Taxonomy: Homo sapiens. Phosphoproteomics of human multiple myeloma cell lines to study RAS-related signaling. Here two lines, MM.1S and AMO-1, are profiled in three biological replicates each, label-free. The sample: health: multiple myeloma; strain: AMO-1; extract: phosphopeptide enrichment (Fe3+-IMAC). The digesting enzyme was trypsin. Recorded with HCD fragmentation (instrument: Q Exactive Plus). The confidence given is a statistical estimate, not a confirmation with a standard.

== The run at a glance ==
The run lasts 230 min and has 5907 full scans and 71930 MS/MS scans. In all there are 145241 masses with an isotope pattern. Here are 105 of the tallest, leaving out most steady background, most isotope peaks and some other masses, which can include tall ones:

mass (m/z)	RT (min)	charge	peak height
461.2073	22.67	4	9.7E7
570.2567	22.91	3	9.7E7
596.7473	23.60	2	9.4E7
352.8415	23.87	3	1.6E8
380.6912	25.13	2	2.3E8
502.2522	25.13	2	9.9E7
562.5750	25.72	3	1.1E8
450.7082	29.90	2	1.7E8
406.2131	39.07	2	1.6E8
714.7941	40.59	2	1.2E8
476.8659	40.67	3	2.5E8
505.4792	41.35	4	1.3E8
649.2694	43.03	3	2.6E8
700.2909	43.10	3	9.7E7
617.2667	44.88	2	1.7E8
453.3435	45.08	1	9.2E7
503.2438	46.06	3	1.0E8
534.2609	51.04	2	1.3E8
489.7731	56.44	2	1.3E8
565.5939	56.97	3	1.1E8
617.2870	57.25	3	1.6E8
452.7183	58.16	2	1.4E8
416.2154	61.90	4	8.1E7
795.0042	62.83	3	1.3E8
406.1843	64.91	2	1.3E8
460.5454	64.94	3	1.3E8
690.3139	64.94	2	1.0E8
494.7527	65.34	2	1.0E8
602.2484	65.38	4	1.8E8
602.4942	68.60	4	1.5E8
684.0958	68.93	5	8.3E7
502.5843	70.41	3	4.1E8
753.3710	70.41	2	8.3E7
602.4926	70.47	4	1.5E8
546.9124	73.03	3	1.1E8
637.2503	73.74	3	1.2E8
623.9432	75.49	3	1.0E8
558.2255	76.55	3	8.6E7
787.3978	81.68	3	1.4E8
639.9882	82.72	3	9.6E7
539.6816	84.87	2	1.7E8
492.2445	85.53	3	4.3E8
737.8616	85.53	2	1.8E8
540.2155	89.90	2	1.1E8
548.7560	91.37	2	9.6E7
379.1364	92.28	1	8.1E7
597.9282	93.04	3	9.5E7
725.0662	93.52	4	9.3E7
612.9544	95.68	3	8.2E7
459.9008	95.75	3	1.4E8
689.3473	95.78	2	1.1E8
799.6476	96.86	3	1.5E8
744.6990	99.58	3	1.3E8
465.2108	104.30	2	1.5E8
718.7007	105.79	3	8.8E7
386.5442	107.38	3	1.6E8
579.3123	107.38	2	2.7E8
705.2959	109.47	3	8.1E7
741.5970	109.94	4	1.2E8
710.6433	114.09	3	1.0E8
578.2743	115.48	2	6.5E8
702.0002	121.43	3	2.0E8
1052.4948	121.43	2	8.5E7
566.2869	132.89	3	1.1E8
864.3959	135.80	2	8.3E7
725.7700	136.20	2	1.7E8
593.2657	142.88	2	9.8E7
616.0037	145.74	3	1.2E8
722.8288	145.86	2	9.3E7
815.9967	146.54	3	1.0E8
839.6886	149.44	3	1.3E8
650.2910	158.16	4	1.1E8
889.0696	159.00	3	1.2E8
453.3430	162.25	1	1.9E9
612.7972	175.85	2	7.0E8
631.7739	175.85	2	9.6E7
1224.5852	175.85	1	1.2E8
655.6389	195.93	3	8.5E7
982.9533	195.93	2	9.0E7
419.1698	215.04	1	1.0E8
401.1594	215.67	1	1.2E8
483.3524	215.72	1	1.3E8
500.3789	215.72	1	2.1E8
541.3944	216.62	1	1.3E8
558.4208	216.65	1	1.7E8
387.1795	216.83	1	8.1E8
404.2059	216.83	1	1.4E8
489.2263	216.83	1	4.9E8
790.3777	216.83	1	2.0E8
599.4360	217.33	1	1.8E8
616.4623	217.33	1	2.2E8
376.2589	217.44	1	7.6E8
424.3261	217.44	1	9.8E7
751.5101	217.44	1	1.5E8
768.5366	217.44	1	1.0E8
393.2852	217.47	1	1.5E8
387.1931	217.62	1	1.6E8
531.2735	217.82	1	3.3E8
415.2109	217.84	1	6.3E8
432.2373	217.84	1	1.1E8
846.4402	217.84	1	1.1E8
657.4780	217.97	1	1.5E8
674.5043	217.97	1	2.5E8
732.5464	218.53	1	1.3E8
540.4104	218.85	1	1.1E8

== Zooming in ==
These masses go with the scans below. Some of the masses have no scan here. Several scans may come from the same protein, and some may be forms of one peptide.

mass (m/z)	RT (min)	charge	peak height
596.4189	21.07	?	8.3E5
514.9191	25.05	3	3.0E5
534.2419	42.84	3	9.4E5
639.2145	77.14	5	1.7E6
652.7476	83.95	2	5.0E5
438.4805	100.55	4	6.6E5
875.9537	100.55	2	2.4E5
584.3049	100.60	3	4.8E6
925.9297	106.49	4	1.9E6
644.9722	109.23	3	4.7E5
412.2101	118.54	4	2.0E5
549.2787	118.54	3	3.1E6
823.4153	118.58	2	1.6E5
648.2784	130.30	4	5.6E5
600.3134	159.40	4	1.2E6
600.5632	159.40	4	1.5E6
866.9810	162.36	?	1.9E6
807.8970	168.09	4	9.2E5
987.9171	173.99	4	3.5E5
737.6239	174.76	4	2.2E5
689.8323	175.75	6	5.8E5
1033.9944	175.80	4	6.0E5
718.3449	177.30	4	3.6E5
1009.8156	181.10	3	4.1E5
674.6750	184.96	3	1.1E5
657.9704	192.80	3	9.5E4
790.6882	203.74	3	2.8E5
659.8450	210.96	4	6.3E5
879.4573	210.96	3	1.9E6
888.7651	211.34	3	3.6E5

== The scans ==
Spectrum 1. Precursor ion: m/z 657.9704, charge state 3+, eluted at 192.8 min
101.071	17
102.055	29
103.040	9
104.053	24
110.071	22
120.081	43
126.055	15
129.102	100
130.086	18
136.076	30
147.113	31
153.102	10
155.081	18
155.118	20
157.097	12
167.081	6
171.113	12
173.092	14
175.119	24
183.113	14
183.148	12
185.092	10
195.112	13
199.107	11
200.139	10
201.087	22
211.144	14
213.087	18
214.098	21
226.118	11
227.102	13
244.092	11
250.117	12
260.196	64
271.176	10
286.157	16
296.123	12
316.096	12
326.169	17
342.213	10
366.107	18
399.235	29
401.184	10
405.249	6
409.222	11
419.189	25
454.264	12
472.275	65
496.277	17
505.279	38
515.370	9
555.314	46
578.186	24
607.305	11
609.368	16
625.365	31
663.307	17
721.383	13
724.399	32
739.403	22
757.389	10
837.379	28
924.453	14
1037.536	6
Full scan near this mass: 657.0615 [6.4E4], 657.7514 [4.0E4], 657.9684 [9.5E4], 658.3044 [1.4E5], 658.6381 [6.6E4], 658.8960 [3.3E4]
Rank 1: KAAAGPLDMS(ph)LPST(ph)PDIK
Estimated probability: 85%
Close rivals: KAAAGPLDMS(ph)LPS(ph)TPDIK, probability 10%
Interpreted peaks, assuming the first: 104.053: M immonium, 129.102: y1-H2O, 130.086: y1-NH3, 147.113: y1, 183.113: b2-NH3, 200.139: b2, 226.118: int(AGP), 260.196: y2, 271.176: b3, 326.169: int(PLD), 342.213: b4, 366.107: int(PST(ph)), 399.235: b5, 419.189: y7^2, 454.264: y4-H2O, 472.275: y4, 555.314: y5-H3PO4, 578.186: int(PST(ph)PD), 609.368: b7, 724.399: b8, 739.403: y7-H3PO4, 837.379: y7, 924.453: b10-H3PO4, 1037.536: b11-H3PO4

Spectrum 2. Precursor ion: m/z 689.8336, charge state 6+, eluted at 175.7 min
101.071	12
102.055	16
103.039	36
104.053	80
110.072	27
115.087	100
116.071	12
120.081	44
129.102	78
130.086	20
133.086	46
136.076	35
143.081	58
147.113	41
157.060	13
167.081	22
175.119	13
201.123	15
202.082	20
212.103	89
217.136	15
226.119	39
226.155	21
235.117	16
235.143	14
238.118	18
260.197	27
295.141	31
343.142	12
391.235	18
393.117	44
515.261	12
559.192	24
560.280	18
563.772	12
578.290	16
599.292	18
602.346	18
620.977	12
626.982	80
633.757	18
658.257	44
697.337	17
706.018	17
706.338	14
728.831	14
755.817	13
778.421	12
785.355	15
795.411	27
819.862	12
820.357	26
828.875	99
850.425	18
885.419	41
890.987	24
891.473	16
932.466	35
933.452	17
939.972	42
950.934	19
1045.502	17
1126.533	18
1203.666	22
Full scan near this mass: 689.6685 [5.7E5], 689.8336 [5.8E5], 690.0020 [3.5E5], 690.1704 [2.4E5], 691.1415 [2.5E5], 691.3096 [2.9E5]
Rank 1: AAPQS(ph)PSVPKKPGPPVLSSDPNMLSNEEAGHHFEQMLK picked at isotope +2
Estimated probability: 35%
Close rivals: AAPQS(ph)PSVPKKPGPPVLSSDPN(deam)MLSNEEAGHHFEQMLK picked at isotope +1, probability 20%; AAPQSPS(ph)VPKKPGPPVLSSDPNMLSNEEAGHHFEQMLK picked at isotope +2, probability 20%; AAPQ(deam)S(ph)PSVPKKPGPPVLSSDPNMLSNEEAGHHFEQMLK picked at isotope +1, probability 5%
Interpreted peaks, assuming the first: 101.071: Q immonium, 102.055: E immonium, 104.053: M immonium, 110.072: H immonium, 115.087: a2, 120.081: F immonium, 129.102: y1-H2O, 130.086: y1-NH3, 143.081: b2, 147.113: y1, 201.123: int(LS), 202.082: int(SN), 212.103: int(PN), 226.119: int(PQ), 226.155: int(PK), 260.197: y2, 343.142: int(PNM), 391.235: y3, 393.117: int(PQS(ph)), 563.772: y9^2, 599.292: y10^2, 785.355: y13^2, 795.411: y6, 819.862: y14-H2O^2, 820.357: y14-NH3^2, 828.875: y14^2, 885.419: y15^2, 932.466: y7, 950.934: y16^2, 1126.533: y9

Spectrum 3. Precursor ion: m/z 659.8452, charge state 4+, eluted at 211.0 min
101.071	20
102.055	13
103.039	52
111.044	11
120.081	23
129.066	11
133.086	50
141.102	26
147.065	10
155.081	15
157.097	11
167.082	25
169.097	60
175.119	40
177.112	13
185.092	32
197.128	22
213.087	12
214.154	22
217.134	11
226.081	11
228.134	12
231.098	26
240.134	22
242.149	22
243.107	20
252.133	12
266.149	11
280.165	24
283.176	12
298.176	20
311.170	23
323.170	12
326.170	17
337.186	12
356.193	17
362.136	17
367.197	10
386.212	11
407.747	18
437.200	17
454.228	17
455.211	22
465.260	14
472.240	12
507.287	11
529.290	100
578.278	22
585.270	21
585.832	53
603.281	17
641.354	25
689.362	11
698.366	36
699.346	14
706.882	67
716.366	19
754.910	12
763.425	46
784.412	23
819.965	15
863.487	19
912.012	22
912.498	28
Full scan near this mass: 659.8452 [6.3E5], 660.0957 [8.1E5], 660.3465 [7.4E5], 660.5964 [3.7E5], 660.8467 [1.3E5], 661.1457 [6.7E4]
Rank 1: QLTEMLPSILNQLGADS(ph)LTSLRR
Estimated probability: 55%
Close rivals: QLTEMLPSILNQLGADSLTS(ph)LRR, probability 25%; QLTEMLPSILNQLGADSLT(ph)SLRR, probability 15%
Interpreted peaks, assuming the first: 101.071: a1, 102.055: E immonium, 129.066: int(GA), 157.097: int(PS-CO), 167.082: int(PS-H2O), 175.119: y1, 185.092: int(PS), 213.087: int(TE-H2O), 214.154: a2, 228.134: int(LN), 231.098: int(TE), 242.149: b2, 243.107: int(NQ), 280.165: int(LPS-H2O), 298.176: int(LPS), 326.170: b3-NH3, 356.193: int(LNQ), 362.136: int(TEM), 407.747: y7-H3PO4^2, 454.228: b4-H2O, 455.211: b4-NH3, 465.260: y8-H3PO4^2, 472.240: b4, 529.290: y10-H3PO4^2, 578.278: y10^2, 585.270: b5-H2O, 585.832: y11-H3PO4^2, 603.281: b5, 706.882: y13-H3PO4^2, 716.366: b6, 763.425: y14-H3PO4^2, 819.965: y15-H3PO4^2, 863.487: y16-H3PO4^2, 912.012: y17-H3PO4^2

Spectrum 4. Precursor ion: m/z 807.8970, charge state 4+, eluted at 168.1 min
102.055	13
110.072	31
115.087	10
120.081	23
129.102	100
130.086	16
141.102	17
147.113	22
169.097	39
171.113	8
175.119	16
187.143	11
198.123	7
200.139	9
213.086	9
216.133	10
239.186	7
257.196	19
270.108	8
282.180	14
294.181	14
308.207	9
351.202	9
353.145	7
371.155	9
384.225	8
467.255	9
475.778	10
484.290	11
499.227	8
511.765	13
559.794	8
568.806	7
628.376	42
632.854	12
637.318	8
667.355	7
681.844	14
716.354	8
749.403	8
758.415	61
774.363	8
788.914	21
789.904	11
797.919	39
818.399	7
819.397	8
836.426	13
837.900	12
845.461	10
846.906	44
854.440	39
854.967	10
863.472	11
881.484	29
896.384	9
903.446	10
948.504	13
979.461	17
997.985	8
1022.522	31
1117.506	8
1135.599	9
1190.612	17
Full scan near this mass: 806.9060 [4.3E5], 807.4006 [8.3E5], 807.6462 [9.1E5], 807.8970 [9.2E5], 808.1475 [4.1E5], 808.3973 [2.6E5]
Rank 1: AKGLNPDGTPALSTLGGFS(ph)PASKPSS(ph)PREVK picked at isotope +2
Estimated probability: 85%
Close rivals: AKGLNPDGTPALSTLGGFS(ph)PASKPS(ph)SPREVK picked at isotope +2, probability 5%
Interpreted peaks, assuming the first: 102.055: E immonium, 120.081: b3-H2O^2, 129.102: y1-H2O, 130.086: y1-NH3, 147.113: y1, 200.139: b2, 270.108: int(PDG), 282.180: int(PAL), 371.155: int(PDGT), 384.225: int(PASK), 467.255: b5-NH3, 484.290: b5, 511.765: b11^2, 559.794: b12-NH3^2, 628.376: y5, 632.854: y12-H3PO4^2, 681.844: y12^2, 716.354: y13-H3PO4^2, 818.399: y15-H3PO4^2, 836.426: b9-H2O, 846.906: y16-H3PO4^2, 854.440: b9, 881.484: y8-H3PO4, 903.446: y17-H3PO4^2, 979.461: y8, 1022.522: b11, 1135.599: b12

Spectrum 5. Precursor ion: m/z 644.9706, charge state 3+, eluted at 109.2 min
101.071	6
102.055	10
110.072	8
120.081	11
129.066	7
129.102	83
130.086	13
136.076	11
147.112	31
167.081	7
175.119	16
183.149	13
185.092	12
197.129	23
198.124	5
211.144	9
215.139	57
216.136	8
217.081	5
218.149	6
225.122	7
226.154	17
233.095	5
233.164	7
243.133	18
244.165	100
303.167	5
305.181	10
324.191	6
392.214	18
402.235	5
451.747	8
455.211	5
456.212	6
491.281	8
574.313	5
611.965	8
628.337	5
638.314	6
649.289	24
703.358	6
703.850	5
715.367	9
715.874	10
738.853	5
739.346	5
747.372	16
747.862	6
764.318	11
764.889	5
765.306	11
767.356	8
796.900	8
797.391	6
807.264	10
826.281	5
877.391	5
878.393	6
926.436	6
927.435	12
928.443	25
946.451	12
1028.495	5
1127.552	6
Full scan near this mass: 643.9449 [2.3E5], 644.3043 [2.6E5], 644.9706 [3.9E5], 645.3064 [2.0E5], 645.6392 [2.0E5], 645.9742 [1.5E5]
Rank 1: ELVSSKVS(ph)GAQEM(ox)VSSAK
Estimated probability: 65%
Close rivals: ELVSS(ph)KVSGAQEM(ox)VSSAK, probability 30%
Interpreted peaks, assuming the first: 101.071: Q immonium, 102.055: a1, 129.102: y1-H2O, 130.086: y1-NH3, 147.112: y1, 215.139: a2, 218.149: y2, 225.122: b2-H2O, 243.133: b2, 303.167: int(SSK), 305.181: y3, 324.191: b3-H2O, 392.214: y4, 402.235: int(VSSK), 491.281: y5, 638.314: y6, 703.358: y7-CH4SO, 703.850: y14-H3PO4^2, 747.372: y15-H3PO4^2, 767.356: y7, 796.900: y16-H3PO4^2, 878.393: y8-NH3

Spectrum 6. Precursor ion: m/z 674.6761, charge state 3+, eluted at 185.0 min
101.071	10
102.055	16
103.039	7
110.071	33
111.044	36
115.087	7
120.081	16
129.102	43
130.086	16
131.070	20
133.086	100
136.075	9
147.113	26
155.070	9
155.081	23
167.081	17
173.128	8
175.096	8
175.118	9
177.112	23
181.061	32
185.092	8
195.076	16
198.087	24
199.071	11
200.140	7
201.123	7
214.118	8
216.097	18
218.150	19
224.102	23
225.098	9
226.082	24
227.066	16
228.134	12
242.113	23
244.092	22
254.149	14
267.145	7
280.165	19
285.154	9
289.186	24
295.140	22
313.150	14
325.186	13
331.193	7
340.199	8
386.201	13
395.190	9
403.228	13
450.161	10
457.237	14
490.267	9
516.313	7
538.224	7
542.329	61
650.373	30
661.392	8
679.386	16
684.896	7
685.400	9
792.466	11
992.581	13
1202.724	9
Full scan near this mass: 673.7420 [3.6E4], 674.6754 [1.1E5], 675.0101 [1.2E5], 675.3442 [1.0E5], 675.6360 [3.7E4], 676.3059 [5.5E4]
Rank 1: QDPGSAPS(ph)PLSLLHPGVAAK
Estimated probability: 90%
Close rivals: QDPGS(ph)APSPLSLLHPGVAAK, probability 5%
Interpreted peaks, assuming the first: 101.071: a1, 110.071: H immonium, 129.102: y1-H2O, 130.086: y1-NH3, 147.113: y1, 200.140: y2-H2O, 201.123: y2-NH3, 216.097: a2, 218.150: y2, 224.102: int(PGS-H2O), 226.082: b2-H2O, 227.066: b2-NH3, 228.134: int(GVA), 242.113: int(PGS), 244.092: b2, 254.149: int(PGV), 289.186: y3, 313.150: a3, 325.186: int(PGVA), 340.199: y7^2, 538.224: b6-H2O, 542.329: y6, 679.386: y7, 684.896: y14-H3PO4^2, 685.400: y14-H3PO4^2 iso1, 792.466: y8, 992.581: y10, 1202.724: y12

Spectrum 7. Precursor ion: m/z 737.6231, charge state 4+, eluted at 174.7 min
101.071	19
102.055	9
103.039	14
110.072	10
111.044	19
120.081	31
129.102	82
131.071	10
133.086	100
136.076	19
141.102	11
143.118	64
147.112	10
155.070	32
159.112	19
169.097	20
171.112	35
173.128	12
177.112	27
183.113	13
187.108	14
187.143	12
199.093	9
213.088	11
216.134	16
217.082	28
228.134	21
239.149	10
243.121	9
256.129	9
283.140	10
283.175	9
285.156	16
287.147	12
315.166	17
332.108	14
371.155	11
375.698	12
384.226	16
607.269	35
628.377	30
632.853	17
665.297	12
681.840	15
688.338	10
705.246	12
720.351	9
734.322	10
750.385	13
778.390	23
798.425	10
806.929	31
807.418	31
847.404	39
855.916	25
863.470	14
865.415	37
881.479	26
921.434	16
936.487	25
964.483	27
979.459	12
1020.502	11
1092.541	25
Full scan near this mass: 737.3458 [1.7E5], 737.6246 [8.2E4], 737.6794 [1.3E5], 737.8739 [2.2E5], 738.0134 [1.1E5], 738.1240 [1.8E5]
Rank 1: GLNPDGTPALSTLGGFSPASKPSS(ph)PREVK
Estimated probability: 75%
Close rivals: GLNPDGTPALSTLGGFSPASKPS(ph)SPREVK, probability 15%
Interpreted peaks, assuming the first: 102.055: E immonium, 120.081: F immonium, 129.102: y1-H2O, 143.118: a2, 147.112: y1, 171.112: b2, 228.134: int(LGG), 256.129: int(GTP), 285.156: b3, 371.155: int(PDGT), 384.226: int(PASK), 628.377: y5, 632.853: y12-H3PO4^2, 681.840: y12^2, 806.929: y16-H3PO4^2, 847.404: y16-NH3^2, 855.916: y16^2, 863.470: y17-H3PO4^2, 881.479: y8-H3PO4, 936.487: b10, 979.459: y8

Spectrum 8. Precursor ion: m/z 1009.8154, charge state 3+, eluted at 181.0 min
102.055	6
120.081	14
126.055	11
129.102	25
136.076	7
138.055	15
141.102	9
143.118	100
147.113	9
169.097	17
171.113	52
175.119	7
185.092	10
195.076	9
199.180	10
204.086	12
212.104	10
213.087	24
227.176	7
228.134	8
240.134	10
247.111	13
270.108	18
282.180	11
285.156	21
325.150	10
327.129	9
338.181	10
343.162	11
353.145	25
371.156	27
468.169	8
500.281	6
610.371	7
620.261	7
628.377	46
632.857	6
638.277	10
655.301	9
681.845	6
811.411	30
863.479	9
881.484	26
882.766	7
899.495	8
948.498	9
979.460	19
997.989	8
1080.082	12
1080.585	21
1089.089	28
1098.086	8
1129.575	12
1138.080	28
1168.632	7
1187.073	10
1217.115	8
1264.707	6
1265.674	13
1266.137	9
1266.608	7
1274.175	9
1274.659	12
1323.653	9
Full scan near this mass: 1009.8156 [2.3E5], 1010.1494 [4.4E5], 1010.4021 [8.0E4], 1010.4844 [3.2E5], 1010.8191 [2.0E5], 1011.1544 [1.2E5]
Rank 1: GLNPDGTPALSTLGGFS(ph)PASKPSS(ph)PREVK
Estimated probability: 65%
Close rivals: GLNPDGTPALS(ph)TLGGFSPASKPSS(ph)PREVK, probability 10%; GLNPDGTPALST(ph)LGGFSPASKPSS(ph)PREVK, probability 10%
Interpreted peaks, assuming the first: 102.055: E immonium, 120.081: F immonium, 129.102: y1-H2O, 143.118: a2, 147.113: y1, 171.113: b2, 228.134: int(LGG), 270.108: int(PDG), 282.180: int(PAL), 285.156: b3, 327.129: int(NPD), 371.156: int(PDGT), 610.371: y5-H2O, 628.377: y5, 632.857: y12-H3PO4^2, 638.277: b7-NH3, 655.301: b7, 681.845: y12^2, 881.484: y8-H3PO4, 979.460: y8, 1138.080: y22-H3PO4^2, 1187.073: y22^2, 1217.115: y24-H3PO4^2, 1264.707: y12-H3PO4

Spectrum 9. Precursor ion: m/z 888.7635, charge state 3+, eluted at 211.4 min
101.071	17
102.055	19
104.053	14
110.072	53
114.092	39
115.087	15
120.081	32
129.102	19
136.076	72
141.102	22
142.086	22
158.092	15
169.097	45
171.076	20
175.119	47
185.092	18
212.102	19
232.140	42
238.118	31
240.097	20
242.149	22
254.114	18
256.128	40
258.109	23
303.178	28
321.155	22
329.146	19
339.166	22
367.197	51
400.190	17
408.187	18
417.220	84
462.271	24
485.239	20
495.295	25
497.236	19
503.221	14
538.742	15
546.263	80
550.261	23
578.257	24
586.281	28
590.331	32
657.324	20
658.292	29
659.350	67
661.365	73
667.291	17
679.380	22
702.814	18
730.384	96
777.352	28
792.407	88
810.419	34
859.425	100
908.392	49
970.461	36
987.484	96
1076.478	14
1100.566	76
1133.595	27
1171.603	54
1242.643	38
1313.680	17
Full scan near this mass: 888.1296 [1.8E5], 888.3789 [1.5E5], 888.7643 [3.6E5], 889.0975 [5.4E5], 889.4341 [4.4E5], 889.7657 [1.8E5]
Rank 1: PSS(ph)LLGAAMPASTSAAALQEALENAGR
Estimated probability: 85%
Close rivals: PS(ph)SLLGAAMPASTSAAALQEALENAGR, probability 15%
Interpreted peaks, assuming the first: 101.071: Q immonium, 102.055: E immonium, 104.053: M immonium, 141.102: int(PA-CO), 158.092: y1-NH3, 169.097: int(PA), 175.119: y1, 185.092: b2, 232.140: y2, 238.118: int(PAS-H2O), 240.097: int(QE-H2O), 242.149: int(LQ), 254.114: b3-H3PO4, 256.128: int(PAS), 258.109: int(QE), 303.178: y3, 329.146: int(QEA), 367.197: b4-H3PO4, 400.190: y4-NH3, 417.220: y4, 485.239: y9-H2O^2, 546.263: y5, 550.261: a5, 578.257: b5, 659.350: y6, 679.380: b8-H3PO4, 730.384: y7, 777.352: b8, 810.419: b9-H3PO4, 859.425: y8, 908.392: b9, 970.461: y9-NH3, 987.484: y9, 1076.478: b11, 1100.566: y10, 1171.603: y11, 1242.643: y12, 1313.680: y13

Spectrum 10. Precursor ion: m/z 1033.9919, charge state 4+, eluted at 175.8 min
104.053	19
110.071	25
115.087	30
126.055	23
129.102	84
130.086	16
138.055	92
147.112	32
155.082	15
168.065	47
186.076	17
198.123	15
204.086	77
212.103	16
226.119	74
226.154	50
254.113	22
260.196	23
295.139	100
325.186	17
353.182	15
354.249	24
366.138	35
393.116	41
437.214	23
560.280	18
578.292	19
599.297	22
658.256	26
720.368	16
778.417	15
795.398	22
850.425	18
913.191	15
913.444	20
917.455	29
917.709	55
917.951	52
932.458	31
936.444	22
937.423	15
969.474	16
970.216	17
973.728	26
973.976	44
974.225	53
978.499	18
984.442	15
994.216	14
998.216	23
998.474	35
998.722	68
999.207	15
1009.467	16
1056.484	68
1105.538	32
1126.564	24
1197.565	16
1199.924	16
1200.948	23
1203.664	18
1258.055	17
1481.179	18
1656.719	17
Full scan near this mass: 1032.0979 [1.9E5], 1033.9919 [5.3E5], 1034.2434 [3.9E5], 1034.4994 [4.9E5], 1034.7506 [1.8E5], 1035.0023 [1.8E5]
Rank 1: AAPQS(ph)PSVPKKPGPPVLSSDPNMLSNEEAGHHFEQMLK picked at isotope +1
Estimated probability: 55%
Close rivals: AAPQS(ph)PSVPKKPGPPVLSSDPN(deam)MLSNEEAGHHFEQMLK, probability 20%
Interpreted peaks, assuming the first: 104.053: M immonium, 110.071: H immonium, 115.087: a2, 129.102: y1-H2O, 130.086: y1-NH3, 147.112: y1, 260.196: y2, 354.249: int(PKK), 393.116: int(PQS(ph)), 437.214: b5-H3PO4, 599.297: y10^2, 720.368: b8-H3PO4, 795.398: y6, 932.458: y7, 936.444: y25^3, 998.216: y36^4, 998.474: y36^4 iso1, 998.722: y36^4 iso2, 1056.484: y18^2, 1105.538: y30^3, 1126.564: y9, 1197.565: y10, 1199.924: y33^3, 1481.179: y27^2, 1656.719: y14

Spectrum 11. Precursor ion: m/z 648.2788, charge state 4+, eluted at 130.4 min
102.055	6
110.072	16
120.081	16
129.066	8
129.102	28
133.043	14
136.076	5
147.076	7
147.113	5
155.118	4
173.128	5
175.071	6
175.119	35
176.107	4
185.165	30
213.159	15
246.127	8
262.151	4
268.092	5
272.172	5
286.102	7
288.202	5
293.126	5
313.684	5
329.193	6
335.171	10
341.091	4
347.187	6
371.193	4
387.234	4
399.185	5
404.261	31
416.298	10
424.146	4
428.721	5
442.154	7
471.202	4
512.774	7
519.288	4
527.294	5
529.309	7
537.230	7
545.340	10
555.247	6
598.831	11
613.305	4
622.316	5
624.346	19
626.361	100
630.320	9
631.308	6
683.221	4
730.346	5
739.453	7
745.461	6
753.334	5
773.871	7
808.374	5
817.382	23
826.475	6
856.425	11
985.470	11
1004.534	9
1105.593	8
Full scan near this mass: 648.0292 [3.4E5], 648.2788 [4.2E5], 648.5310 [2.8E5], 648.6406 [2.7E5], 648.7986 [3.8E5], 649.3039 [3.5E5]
Rank 1: QC(cam)S(ph)LNC(cam)ISSGC(cam)HTSGDSLELRK picked at isotope +1
Estimated probability: 95%
Interpreted peaks: 102.055: E immonium, 110.072: H immonium, 129.102: y1-H2O, 133.043: C(cam) immonium, 147.113: y1, 416.298: y3, 471.202: b4-H3PO4, 545.340: y4, 613.305: y11-NH3^2, 683.221: b5, 730.346: y13^2, 745.461: y6, 773.871: y14^2, 808.374: y15-H2O^2, 817.382: y15^2, 1004.534: y9, 1105.593: y10

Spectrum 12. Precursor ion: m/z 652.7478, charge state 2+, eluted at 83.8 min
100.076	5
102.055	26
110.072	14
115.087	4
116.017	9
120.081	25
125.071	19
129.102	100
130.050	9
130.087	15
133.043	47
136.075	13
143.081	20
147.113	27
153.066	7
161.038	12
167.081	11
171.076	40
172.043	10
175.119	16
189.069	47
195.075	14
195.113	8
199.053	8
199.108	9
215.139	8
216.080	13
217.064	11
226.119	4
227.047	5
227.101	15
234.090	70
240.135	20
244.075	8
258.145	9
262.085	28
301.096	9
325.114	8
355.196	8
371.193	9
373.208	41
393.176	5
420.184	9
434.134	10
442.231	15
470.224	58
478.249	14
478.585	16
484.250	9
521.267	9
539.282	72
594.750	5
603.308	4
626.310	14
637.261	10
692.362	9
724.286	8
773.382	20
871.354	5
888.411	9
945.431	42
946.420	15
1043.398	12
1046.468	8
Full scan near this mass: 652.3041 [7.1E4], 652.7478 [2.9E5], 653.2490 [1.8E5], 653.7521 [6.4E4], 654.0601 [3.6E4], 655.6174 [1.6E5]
Rank 1: C(cam)TGDFSPS(ph)PEK
Estimated probability: 99%
Interpreted peaks: 102.055: E immonium, 120.081: F immonium, 129.102: y1-H2O, 130.087: y1-NH3, 133.043: a1, 147.113: y1, 199.108: int(PE-CO), 227.101: int(PE), 234.090: a2, 244.075: b2-H2O, 258.145: y2-H2O, 262.085: b2, 301.096: b3-H2O, 355.196: y3-H2O, 373.208: y3, 434.134: b4, 442.231: y4-H3PO4, 539.282: y5-H3PO4, 626.310: y6-H3PO4, 637.261: y5, 724.286: y6, 773.382: y7-H3PO4, 871.354: y7, 888.411: y8-H3PO4, 945.431: y9-H3PO4, 1043.398: y9, 1046.468: y10-H3PO4

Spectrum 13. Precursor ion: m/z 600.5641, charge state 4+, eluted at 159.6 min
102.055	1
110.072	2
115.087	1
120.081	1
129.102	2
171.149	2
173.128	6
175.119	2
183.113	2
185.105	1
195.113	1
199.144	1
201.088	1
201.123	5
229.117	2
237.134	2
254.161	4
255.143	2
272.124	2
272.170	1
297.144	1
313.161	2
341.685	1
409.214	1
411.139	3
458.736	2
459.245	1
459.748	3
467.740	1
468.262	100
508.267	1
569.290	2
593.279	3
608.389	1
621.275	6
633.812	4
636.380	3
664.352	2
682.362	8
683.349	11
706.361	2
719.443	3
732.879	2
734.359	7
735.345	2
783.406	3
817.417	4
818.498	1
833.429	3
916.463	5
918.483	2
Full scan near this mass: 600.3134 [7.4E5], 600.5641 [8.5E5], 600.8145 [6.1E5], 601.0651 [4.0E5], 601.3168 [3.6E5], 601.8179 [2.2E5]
Rank 1: SRS(ph)PLLVTVVESDPRPQGQPR picked at isotope +1
Estimated probability: 85%
Close rivals: S(ph)RSPLLVTVVESDPRPQGQPR picked at isotope +1, probability 15%
Interpreted peaks, assuming the first: 102.055: E immonium, 171.149: int(VV-CO), 173.128: int(VT-CO), 175.119: y1, 183.113: int(VT-H2O), 199.144: int(VV), 201.123: int(VT), 229.117: int(VE), 254.161: y2-H2O, 255.143: y2-NH3, 272.170: y2, 313.161: b3-H3PO4, 341.685: y6^2, 411.139: b3, 458.736: b8-H2O^2, 459.748: y8-NH3^2, 467.740: b8^2, 468.262: y8^2, 508.267: b9-H2O^2, 569.290: y10^2, 593.279: a5, 621.275: b5, 633.812: y11^2, 636.380: b6-H3PO4, 664.352: int(PRPQGQ), 682.362: y6, 683.349: y12^2, 706.361: a6, 732.879: y13^2, 734.359: b6, 783.406: y14^2, 833.429: b7, 916.463: b8-H2O, 918.483: y8-NH3

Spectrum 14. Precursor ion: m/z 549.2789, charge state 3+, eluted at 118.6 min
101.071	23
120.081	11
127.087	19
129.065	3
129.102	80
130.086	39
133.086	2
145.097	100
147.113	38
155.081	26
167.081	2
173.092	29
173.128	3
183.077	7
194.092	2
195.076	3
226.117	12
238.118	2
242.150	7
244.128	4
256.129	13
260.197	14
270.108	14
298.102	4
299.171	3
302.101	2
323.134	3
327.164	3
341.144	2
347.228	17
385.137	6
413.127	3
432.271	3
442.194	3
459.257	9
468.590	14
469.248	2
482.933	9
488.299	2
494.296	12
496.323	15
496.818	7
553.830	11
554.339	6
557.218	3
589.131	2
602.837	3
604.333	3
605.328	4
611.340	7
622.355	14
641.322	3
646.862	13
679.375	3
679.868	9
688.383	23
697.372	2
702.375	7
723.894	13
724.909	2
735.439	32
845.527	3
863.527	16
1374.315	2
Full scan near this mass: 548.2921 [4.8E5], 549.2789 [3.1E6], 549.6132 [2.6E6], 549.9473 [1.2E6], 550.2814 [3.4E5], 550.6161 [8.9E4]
Rank 1: TAT(ph)ADDKKLQFSLK
Estimated probability: 99%
Interpreted peaks: 101.071: Q immonium, 120.081: F immonium, 129.102: y1-H2O, 130.086: y1-NH3, 145.097: a2, 147.113: y1, 155.081: b2-H2O, 173.092: b2, 242.150: int(LQ), 244.128: int(DK), 256.129: b3-H3PO4, 260.197: y2, 327.164: b4-H3PO4, 347.228: y3, 432.271: y7^2, 442.194: b5-H3PO4, 494.296: y4, 553.830: y9^2, 557.218: b6-H3PO4, 602.837: y10-NH3^2, 605.328: y5-NH3, 611.340: y10^2, 622.355: y5, 646.862: y11^2, 688.383: y12-H3PO4^2, 723.894: y13-H3PO4^2, 735.439: y6, 845.527: y7-H2O, 863.527: y7

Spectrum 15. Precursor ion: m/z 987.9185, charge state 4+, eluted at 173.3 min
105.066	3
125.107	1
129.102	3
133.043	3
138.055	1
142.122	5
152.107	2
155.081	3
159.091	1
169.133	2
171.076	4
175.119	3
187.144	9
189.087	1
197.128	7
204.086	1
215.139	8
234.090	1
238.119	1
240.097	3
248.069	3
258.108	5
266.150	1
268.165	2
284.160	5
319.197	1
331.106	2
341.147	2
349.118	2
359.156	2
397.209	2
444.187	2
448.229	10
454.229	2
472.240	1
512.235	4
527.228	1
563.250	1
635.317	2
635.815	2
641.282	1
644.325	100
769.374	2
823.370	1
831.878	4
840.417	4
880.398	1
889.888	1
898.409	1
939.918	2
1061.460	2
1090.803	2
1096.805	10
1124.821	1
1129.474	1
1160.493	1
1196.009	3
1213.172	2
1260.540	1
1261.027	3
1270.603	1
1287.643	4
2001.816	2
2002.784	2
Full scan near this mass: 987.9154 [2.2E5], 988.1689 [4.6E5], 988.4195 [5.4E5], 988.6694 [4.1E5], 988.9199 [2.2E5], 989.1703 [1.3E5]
Rank 1: LTSC(cam)TPGLEDEKEAS(ph)ENETDMEDPREIQTDSWR
Estimated probability: 85%
Interpreted peaks: 133.043: C(cam) immonium, 155.081: int(PG), 159.091: W immonium, 171.076: int(TS-H2O), 175.119: y1, 187.144: a2, 189.087: int(TS), 197.128: b2-H2O, 215.139: b2, 248.069: int(SC(cam)), 268.165: int(PGL), 284.160: b3-H2O, 331.106: int(TSC(cam)-H2O), 349.118: int(TSC(cam)), 397.209: int(PGLE), 444.187: b4-H2O, 448.229: y3, 472.240: int(EIQT), 512.235: int(PGLED), 563.250: b5, 635.317: y10-H2O^2, 635.815: y10-NH3^2, 644.325: y10^2, 823.370: y13-NH3^2, 831.878: y13^2, 939.918: y15^2, 1061.460: y17^2, 1129.474: b29^3, 1196.009: y20-H3PO4^2, 1260.540: y21-H3PO4^2, 1287.643: y10

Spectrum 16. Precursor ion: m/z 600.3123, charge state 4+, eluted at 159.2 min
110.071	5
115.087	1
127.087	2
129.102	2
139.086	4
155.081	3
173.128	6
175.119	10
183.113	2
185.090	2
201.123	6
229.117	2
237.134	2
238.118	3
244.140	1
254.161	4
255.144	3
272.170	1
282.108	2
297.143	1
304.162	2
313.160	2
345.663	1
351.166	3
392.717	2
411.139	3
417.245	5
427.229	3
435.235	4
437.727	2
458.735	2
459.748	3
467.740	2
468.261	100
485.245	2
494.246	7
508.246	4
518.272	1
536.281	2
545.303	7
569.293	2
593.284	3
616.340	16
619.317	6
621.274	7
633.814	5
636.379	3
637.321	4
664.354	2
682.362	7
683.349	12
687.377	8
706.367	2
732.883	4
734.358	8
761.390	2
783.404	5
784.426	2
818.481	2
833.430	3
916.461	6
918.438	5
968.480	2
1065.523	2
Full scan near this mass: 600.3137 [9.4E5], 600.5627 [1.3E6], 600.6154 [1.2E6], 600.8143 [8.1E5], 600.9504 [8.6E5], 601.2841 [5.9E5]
Rank 1: SRS(ph)PLLVTVVESDPRPQGQPR
Estimated probability: 98%
Interpreted peaks: 173.128: int(VT-CO), 175.119: y1, 183.113: int(VT-H2O), 201.123: int(VT), 229.117: int(VE), 244.140: b2, 254.161: y2-H2O, 255.144: y2-NH3, 272.170: y2, 313.160: b3-H3PO4, 411.139: b3, 458.735: b8-H2O^2, 459.748: y8-NH3^2, 467.740: b8^2, 468.261: y8^2, 569.293: y10^2, 593.284: a5, 621.274: b5, 633.814: y11^2, 636.379: b6-H3PO4, 664.354: int(PRPQGQ), 682.362: y6, 683.349: y12^2, 706.367: a6, 732.883: y13^2, 734.358: b6, 783.404: y14^2, 833.430: b7, 916.461: b8-H2O

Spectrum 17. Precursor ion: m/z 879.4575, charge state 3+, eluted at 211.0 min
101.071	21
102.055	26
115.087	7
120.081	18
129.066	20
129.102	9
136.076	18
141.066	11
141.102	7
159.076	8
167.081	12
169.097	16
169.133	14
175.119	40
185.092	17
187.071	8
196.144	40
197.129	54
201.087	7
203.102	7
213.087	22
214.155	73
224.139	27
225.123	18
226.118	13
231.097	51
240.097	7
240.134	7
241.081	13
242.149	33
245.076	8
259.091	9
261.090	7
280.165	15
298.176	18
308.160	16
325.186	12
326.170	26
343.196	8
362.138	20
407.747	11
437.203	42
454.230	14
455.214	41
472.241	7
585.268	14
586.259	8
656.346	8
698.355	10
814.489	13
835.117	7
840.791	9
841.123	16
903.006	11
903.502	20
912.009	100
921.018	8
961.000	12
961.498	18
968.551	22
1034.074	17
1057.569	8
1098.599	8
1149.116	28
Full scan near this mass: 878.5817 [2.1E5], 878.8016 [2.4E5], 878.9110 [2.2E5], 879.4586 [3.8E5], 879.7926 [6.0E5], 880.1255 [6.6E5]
Rank 1: QLTEMLPSILNQLGADS(ph)LTSLRR
Estimated probability: 35%
Close rivals: QLTEMLPSILNQLGADSLTS(ph)LRR, probability 35%; QLTEMLPSILNQLGADSLT(ph)SLRR, probability 15%
Interpreted peaks, assuming the first: 101.071: a1, 102.055: E immonium, 129.066: int(GA), 159.076: int(AD-CO), 167.081: int(PS-H2O), 175.119: y1, 185.092: int(PS), 187.071: int(AD), 203.102: int(TE-CO), 213.087: int(TE-H2O), 214.155: a2, 224.139: b2-H2O, 225.123: b2-NH3, 231.097: int(TE), 242.149: b2, 261.090: int(EM), 280.165: int(LPS-H2O), 298.176: int(LPS), 325.186: b3-H2O, 326.170: b3-NH3, 343.196: b3, 362.138: int(TEM), 407.747: y7-H3PO4^2, 454.230: b4-H2O, 455.214: b4-NH3, 472.241: b4, 585.268: b5-H2O, 586.259: b5-NH3, 698.355: b6-H2O, 814.489: y7-H3PO4, 912.009: y17-H3PO4^2, 961.000: y17^2, 961.498: y17^2 iso1, 968.551: y18-H3PO4^2, 1034.074: y19-H3PO4^2, 1057.569: y10-H3PO4, 1098.599: y20-H3PO4^2, 1149.116: y21-H3PO4^2

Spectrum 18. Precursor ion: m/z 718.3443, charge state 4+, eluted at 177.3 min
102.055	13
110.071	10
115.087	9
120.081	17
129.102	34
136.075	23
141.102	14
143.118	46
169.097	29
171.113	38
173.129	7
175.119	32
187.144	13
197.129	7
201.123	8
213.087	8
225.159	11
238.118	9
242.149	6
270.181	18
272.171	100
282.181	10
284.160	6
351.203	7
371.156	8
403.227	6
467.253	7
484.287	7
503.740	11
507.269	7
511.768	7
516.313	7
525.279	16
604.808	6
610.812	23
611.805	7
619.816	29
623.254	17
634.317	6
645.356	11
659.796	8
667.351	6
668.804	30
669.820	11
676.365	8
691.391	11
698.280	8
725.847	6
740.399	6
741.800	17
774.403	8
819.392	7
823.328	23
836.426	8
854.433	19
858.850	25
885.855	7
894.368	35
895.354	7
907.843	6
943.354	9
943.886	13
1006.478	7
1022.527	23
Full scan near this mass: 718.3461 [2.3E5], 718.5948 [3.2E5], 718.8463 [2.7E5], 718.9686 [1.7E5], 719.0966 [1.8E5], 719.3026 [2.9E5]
Rank 1: AKGLNPDGTPALSTLGGFS(ph)PASKPSS(ph)PR
Estimated probability: 80%
Close rivals: AKGLNPDGTPALSTLGGFS(ph)PASKPS(ph)SPR, probability 10%
Interpreted peaks, assuming the first: 120.081: b3-H2O^2, 175.119: y1, 272.171: y2, 282.181: int(PAL), 371.156: int(PDGT), 484.287: b5, 503.740: y9^2, 511.768: b11^2, 525.279: y5-H3PO4, 623.254: y5, 668.804: y13-H3PO4^2, 740.399: y7-H3PO4, 819.392: y16-H3PO4^2, 836.426: b9-H2O, 854.433: b9, 1006.478: y9, 1022.527: b11

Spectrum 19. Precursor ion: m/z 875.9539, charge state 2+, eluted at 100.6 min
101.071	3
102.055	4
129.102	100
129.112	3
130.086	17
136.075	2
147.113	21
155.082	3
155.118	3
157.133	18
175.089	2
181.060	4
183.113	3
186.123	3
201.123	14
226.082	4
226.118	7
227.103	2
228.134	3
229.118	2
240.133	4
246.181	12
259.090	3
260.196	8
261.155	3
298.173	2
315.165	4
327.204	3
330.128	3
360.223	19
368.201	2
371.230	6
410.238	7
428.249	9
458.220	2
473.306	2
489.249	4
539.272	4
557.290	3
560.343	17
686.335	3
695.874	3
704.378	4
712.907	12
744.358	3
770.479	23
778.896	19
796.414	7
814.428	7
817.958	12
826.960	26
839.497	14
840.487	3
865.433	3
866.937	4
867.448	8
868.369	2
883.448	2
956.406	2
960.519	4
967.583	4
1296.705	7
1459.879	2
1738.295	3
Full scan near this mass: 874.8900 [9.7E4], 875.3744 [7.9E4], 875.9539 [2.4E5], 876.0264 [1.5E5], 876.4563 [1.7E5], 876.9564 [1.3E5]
Rank 1: EVKAEEKS(ph)PISINVK
Estimated probability: 99%
Interpreted peaks: 102.055: a1, 129.102: y1-H2O, 130.086: y1-NH3, 147.113: y1, 201.123: a2, 228.134: int(IN), 229.118: b2, 246.181: y2, 259.090: int(EE), 298.173: int(PIS), 315.165: int(SIN), 327.204: int(INV), 330.128: int(AEE), 360.223: y3, 410.238: b4-H2O, 428.249: b4, 458.220: int(KAEE), 473.306: y4, 539.272: b5-H2O, 557.290: b5, 560.343: y5, 686.335: b6, 704.378: b13-H3PO4^2, 712.907: y13-H3PO4^2, 744.358: b13-H2O^2, 770.479: y7, 796.414: b7-H2O, 814.428: b7, 826.960: precursor-H3PO4^2, 839.497: y8-H3PO4, 866.937: precursor-H2O^2, 867.448: precursor-NH3^2, 883.448: b8-H3PO4, 967.583: y9-H3PO4, 1296.705: y12-H3PO4

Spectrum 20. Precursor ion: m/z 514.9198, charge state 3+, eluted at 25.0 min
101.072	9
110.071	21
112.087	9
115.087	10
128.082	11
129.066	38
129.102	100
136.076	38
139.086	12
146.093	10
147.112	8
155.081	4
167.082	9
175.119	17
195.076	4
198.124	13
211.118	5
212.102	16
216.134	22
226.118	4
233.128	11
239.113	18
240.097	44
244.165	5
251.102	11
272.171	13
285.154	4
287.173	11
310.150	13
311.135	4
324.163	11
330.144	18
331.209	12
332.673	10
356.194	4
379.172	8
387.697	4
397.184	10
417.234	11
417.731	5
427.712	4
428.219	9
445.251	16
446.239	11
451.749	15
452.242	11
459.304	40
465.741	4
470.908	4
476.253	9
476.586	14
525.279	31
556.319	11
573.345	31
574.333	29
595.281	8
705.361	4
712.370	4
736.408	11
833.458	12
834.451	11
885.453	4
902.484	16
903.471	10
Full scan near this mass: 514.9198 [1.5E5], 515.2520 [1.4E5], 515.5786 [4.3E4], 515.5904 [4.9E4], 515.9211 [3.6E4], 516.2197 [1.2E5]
Rank 1: QQASKS(ph)PYNGVRK
Estimated probability: 95%
Close rivals: QQAS(ph)KSPYNGVRK, probability 5%
Interpreted peaks, assuming the first: 101.072: a1, 112.087: R-NH3 immonium, 129.102: y1-H2O, 136.076: Y immonium, 147.112: y1, 239.113: b2-H2O, 240.097: b2-NH3, 287.173: y5^2, 310.150: b3-H2O, 311.135: b3-NH3, 397.184: b4-H2O, 417.234: y7^2, 451.749: y8-H3PO4^2, 459.304: y4, 525.279: b5-H2O, 556.319: y5-NH3, 573.345: y5, 736.408: y6, 833.458: y7, 902.484: y8-H3PO4

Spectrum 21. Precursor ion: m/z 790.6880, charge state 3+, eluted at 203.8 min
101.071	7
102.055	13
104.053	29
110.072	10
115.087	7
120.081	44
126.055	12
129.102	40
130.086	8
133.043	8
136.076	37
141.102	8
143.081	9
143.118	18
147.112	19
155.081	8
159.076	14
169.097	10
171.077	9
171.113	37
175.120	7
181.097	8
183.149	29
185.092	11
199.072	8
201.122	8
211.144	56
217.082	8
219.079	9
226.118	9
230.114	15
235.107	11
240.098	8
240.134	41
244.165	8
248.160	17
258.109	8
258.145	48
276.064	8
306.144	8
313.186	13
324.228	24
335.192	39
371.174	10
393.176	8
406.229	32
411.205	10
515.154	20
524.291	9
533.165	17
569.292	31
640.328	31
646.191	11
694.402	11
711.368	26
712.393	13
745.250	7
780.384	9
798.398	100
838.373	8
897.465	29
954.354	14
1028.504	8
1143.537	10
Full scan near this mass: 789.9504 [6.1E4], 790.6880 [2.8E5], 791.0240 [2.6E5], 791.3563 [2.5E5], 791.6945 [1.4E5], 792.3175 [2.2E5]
Rank 1: VASMPLISS(ph)TC(cam)DMVSAAYASTK
Estimated probability: 45%
Close rivals: VASMPLISST(ph)C(cam)DMVSAAYASTK, probability 30%; VASMPLIS(ph)STC(cam)DMVSAAYASTK, probability 25%
Interpreted peaks, assuming the first: 104.053: M immonium, 115.087: int(AA-CO), 129.102: y1-H2O, 130.086: y1-NH3, 133.043: C(cam) immonium, 136.076: Y immonium, 143.081: int(AA), 143.118: a2, 147.112: y1, 159.076: int(AS), 171.113: b2, 183.149: int(PL-CO), 201.122: int(IS), 211.144: int(PL), 219.079: int(SM), 230.114: int(SAA), 235.107: int(AY), 240.134: b3-H2O, 248.160: y2, 258.145: b3, 276.064: int(C(cam)D), 306.144: int(AAY), 324.228: int(PLI), 335.192: y3, 371.174: b4-H2O, 393.176: int(SAAY), 406.229: y4, 569.292: y5, 640.328: y6, 711.368: y7, 780.384: y8-H2O, 798.398: y8, 897.465: y9, 1028.504: y10, 1143.537: y11

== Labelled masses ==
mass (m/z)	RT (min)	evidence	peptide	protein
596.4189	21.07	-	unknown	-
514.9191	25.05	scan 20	QQASKS(ph)PYNGVRK (site uncertain)	CCNL1
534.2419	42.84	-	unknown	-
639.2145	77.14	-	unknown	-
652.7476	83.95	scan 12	C(cam)TGDFSPS(ph)PEK	TASOR2
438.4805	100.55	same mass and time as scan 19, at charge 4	EVKAEEKS(ph)PISINVK	CCNL1
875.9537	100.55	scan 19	EVKAEEKS(ph)PISINVK	CCNL1
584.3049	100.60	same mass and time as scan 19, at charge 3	EVKAEEKS(ph)PISINVK	CCNL1
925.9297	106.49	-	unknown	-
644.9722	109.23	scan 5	ELVSSKVS(ph)GAQEM(ox)VSSAK (site uncertain)	PLIN3
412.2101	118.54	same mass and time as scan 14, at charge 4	TAT(ph)ADDKKLQFSLK	BTF3
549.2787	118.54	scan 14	TAT(ph)ADDKKLQFSLK	BTF3
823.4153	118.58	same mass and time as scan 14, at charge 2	TAT(ph)ADDKKLQFSLK	BTF3
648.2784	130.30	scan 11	QC(cam)S(ph)LNC(cam)ISSGC(cam)HTSGDSLELRK picked at isotope +1	TASOR2
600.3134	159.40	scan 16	SRS(ph)PLLVTVVESDPRPQGQPR	TASOR2
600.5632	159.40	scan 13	SRS(ph)PLLVTVVESDPRPQGQPR picked at isotope +1 (site uncertain)	TASOR2
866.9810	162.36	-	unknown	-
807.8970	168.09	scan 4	AKGLNPDGTPALSTLGGFS(ph)PASKPSS(ph)PREVK picked at isotope +2 (site uncertain)	CCNL1
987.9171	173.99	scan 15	LTSC(cam)TPGLEDEKEAS(ph)ENETDMEDPREIQTDSWR	SYNE2
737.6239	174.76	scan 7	GLNPDGTPALSTLGGFSPASKPSS(ph)PREVK (site uncertain)	CCNL1
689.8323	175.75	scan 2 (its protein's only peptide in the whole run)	AAPQS(ph)PSVPKKPGPPVLSSDPNMLSNEEAGHHFEQMLK picked at isotope +2 (only a guess)	NUP155, if the peptide is right (rests on one peptide)
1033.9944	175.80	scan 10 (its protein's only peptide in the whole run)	AAPQS(ph)PSVPKKPGPPVLSSDPNMLSNEEAGHHFEQMLK picked at isotope +1 (uncertain)	NUP155, if the peptide is right (rests on one peptide)
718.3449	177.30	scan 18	AKGLNPDGTPALSTLGGFS(ph)PASKPSS(ph)PR (site uncertain)	CCNL1
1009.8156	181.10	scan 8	GLNPDGTPALSTLGGFS(ph)PASKPSS(ph)PREVK (site uncertain)	CCNL1
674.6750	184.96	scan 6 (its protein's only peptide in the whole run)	QDPGSAPS(ph)PLSLLHPGVAAK (site uncertain)	KLF9 (rests on one peptide)
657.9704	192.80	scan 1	KAAAGPLDMS(ph)LPST(ph)PDIK (site uncertain)	ATF7
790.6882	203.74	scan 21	VASMPLISS(ph)TC(cam)DMVSAAYASTK (site uncertain)	PLIN3
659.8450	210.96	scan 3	QLTEMLPSILNQLGADS(ph)LTSLRR (site uncertain)	BTF3
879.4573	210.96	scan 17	QLTEMLPSILNQLGADS(ph)LTSLRR (site uncertain)	BTF3
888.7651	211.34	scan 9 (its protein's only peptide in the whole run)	PSS(ph)LLGAAMPASTSAAALQEALENAGR (site uncertain)	NUP155 (rests on one peptide)

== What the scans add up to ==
- Scans 3, 14 and 17: 2 peptides of Transcription factor BTF3 (BTF3, P20290). These scans cover residues 80-93 and 142-164 of its 206 residues.
- Scans 4, 7, 8, 18, 19 and 20: 5 peptides of Cyclin-L1 (CCNL1, Q9UK58). These scans cover residues 317-359 and 369-381 of its 526 residues.
- Scans 5 and 21: 2 peptides of Perilipin-3 (PLIN3, O60664). These scans cover residues 29-50 and 123-140 of its 434 residues.
- Scans 11, 12, 13 and 16: 3 peptides of Protein TASOR 2 (TASOR2, Q5VWN6). These scans cover residues 1218-1239, 1534-1544 and 2035-2055 of its 2430 residues.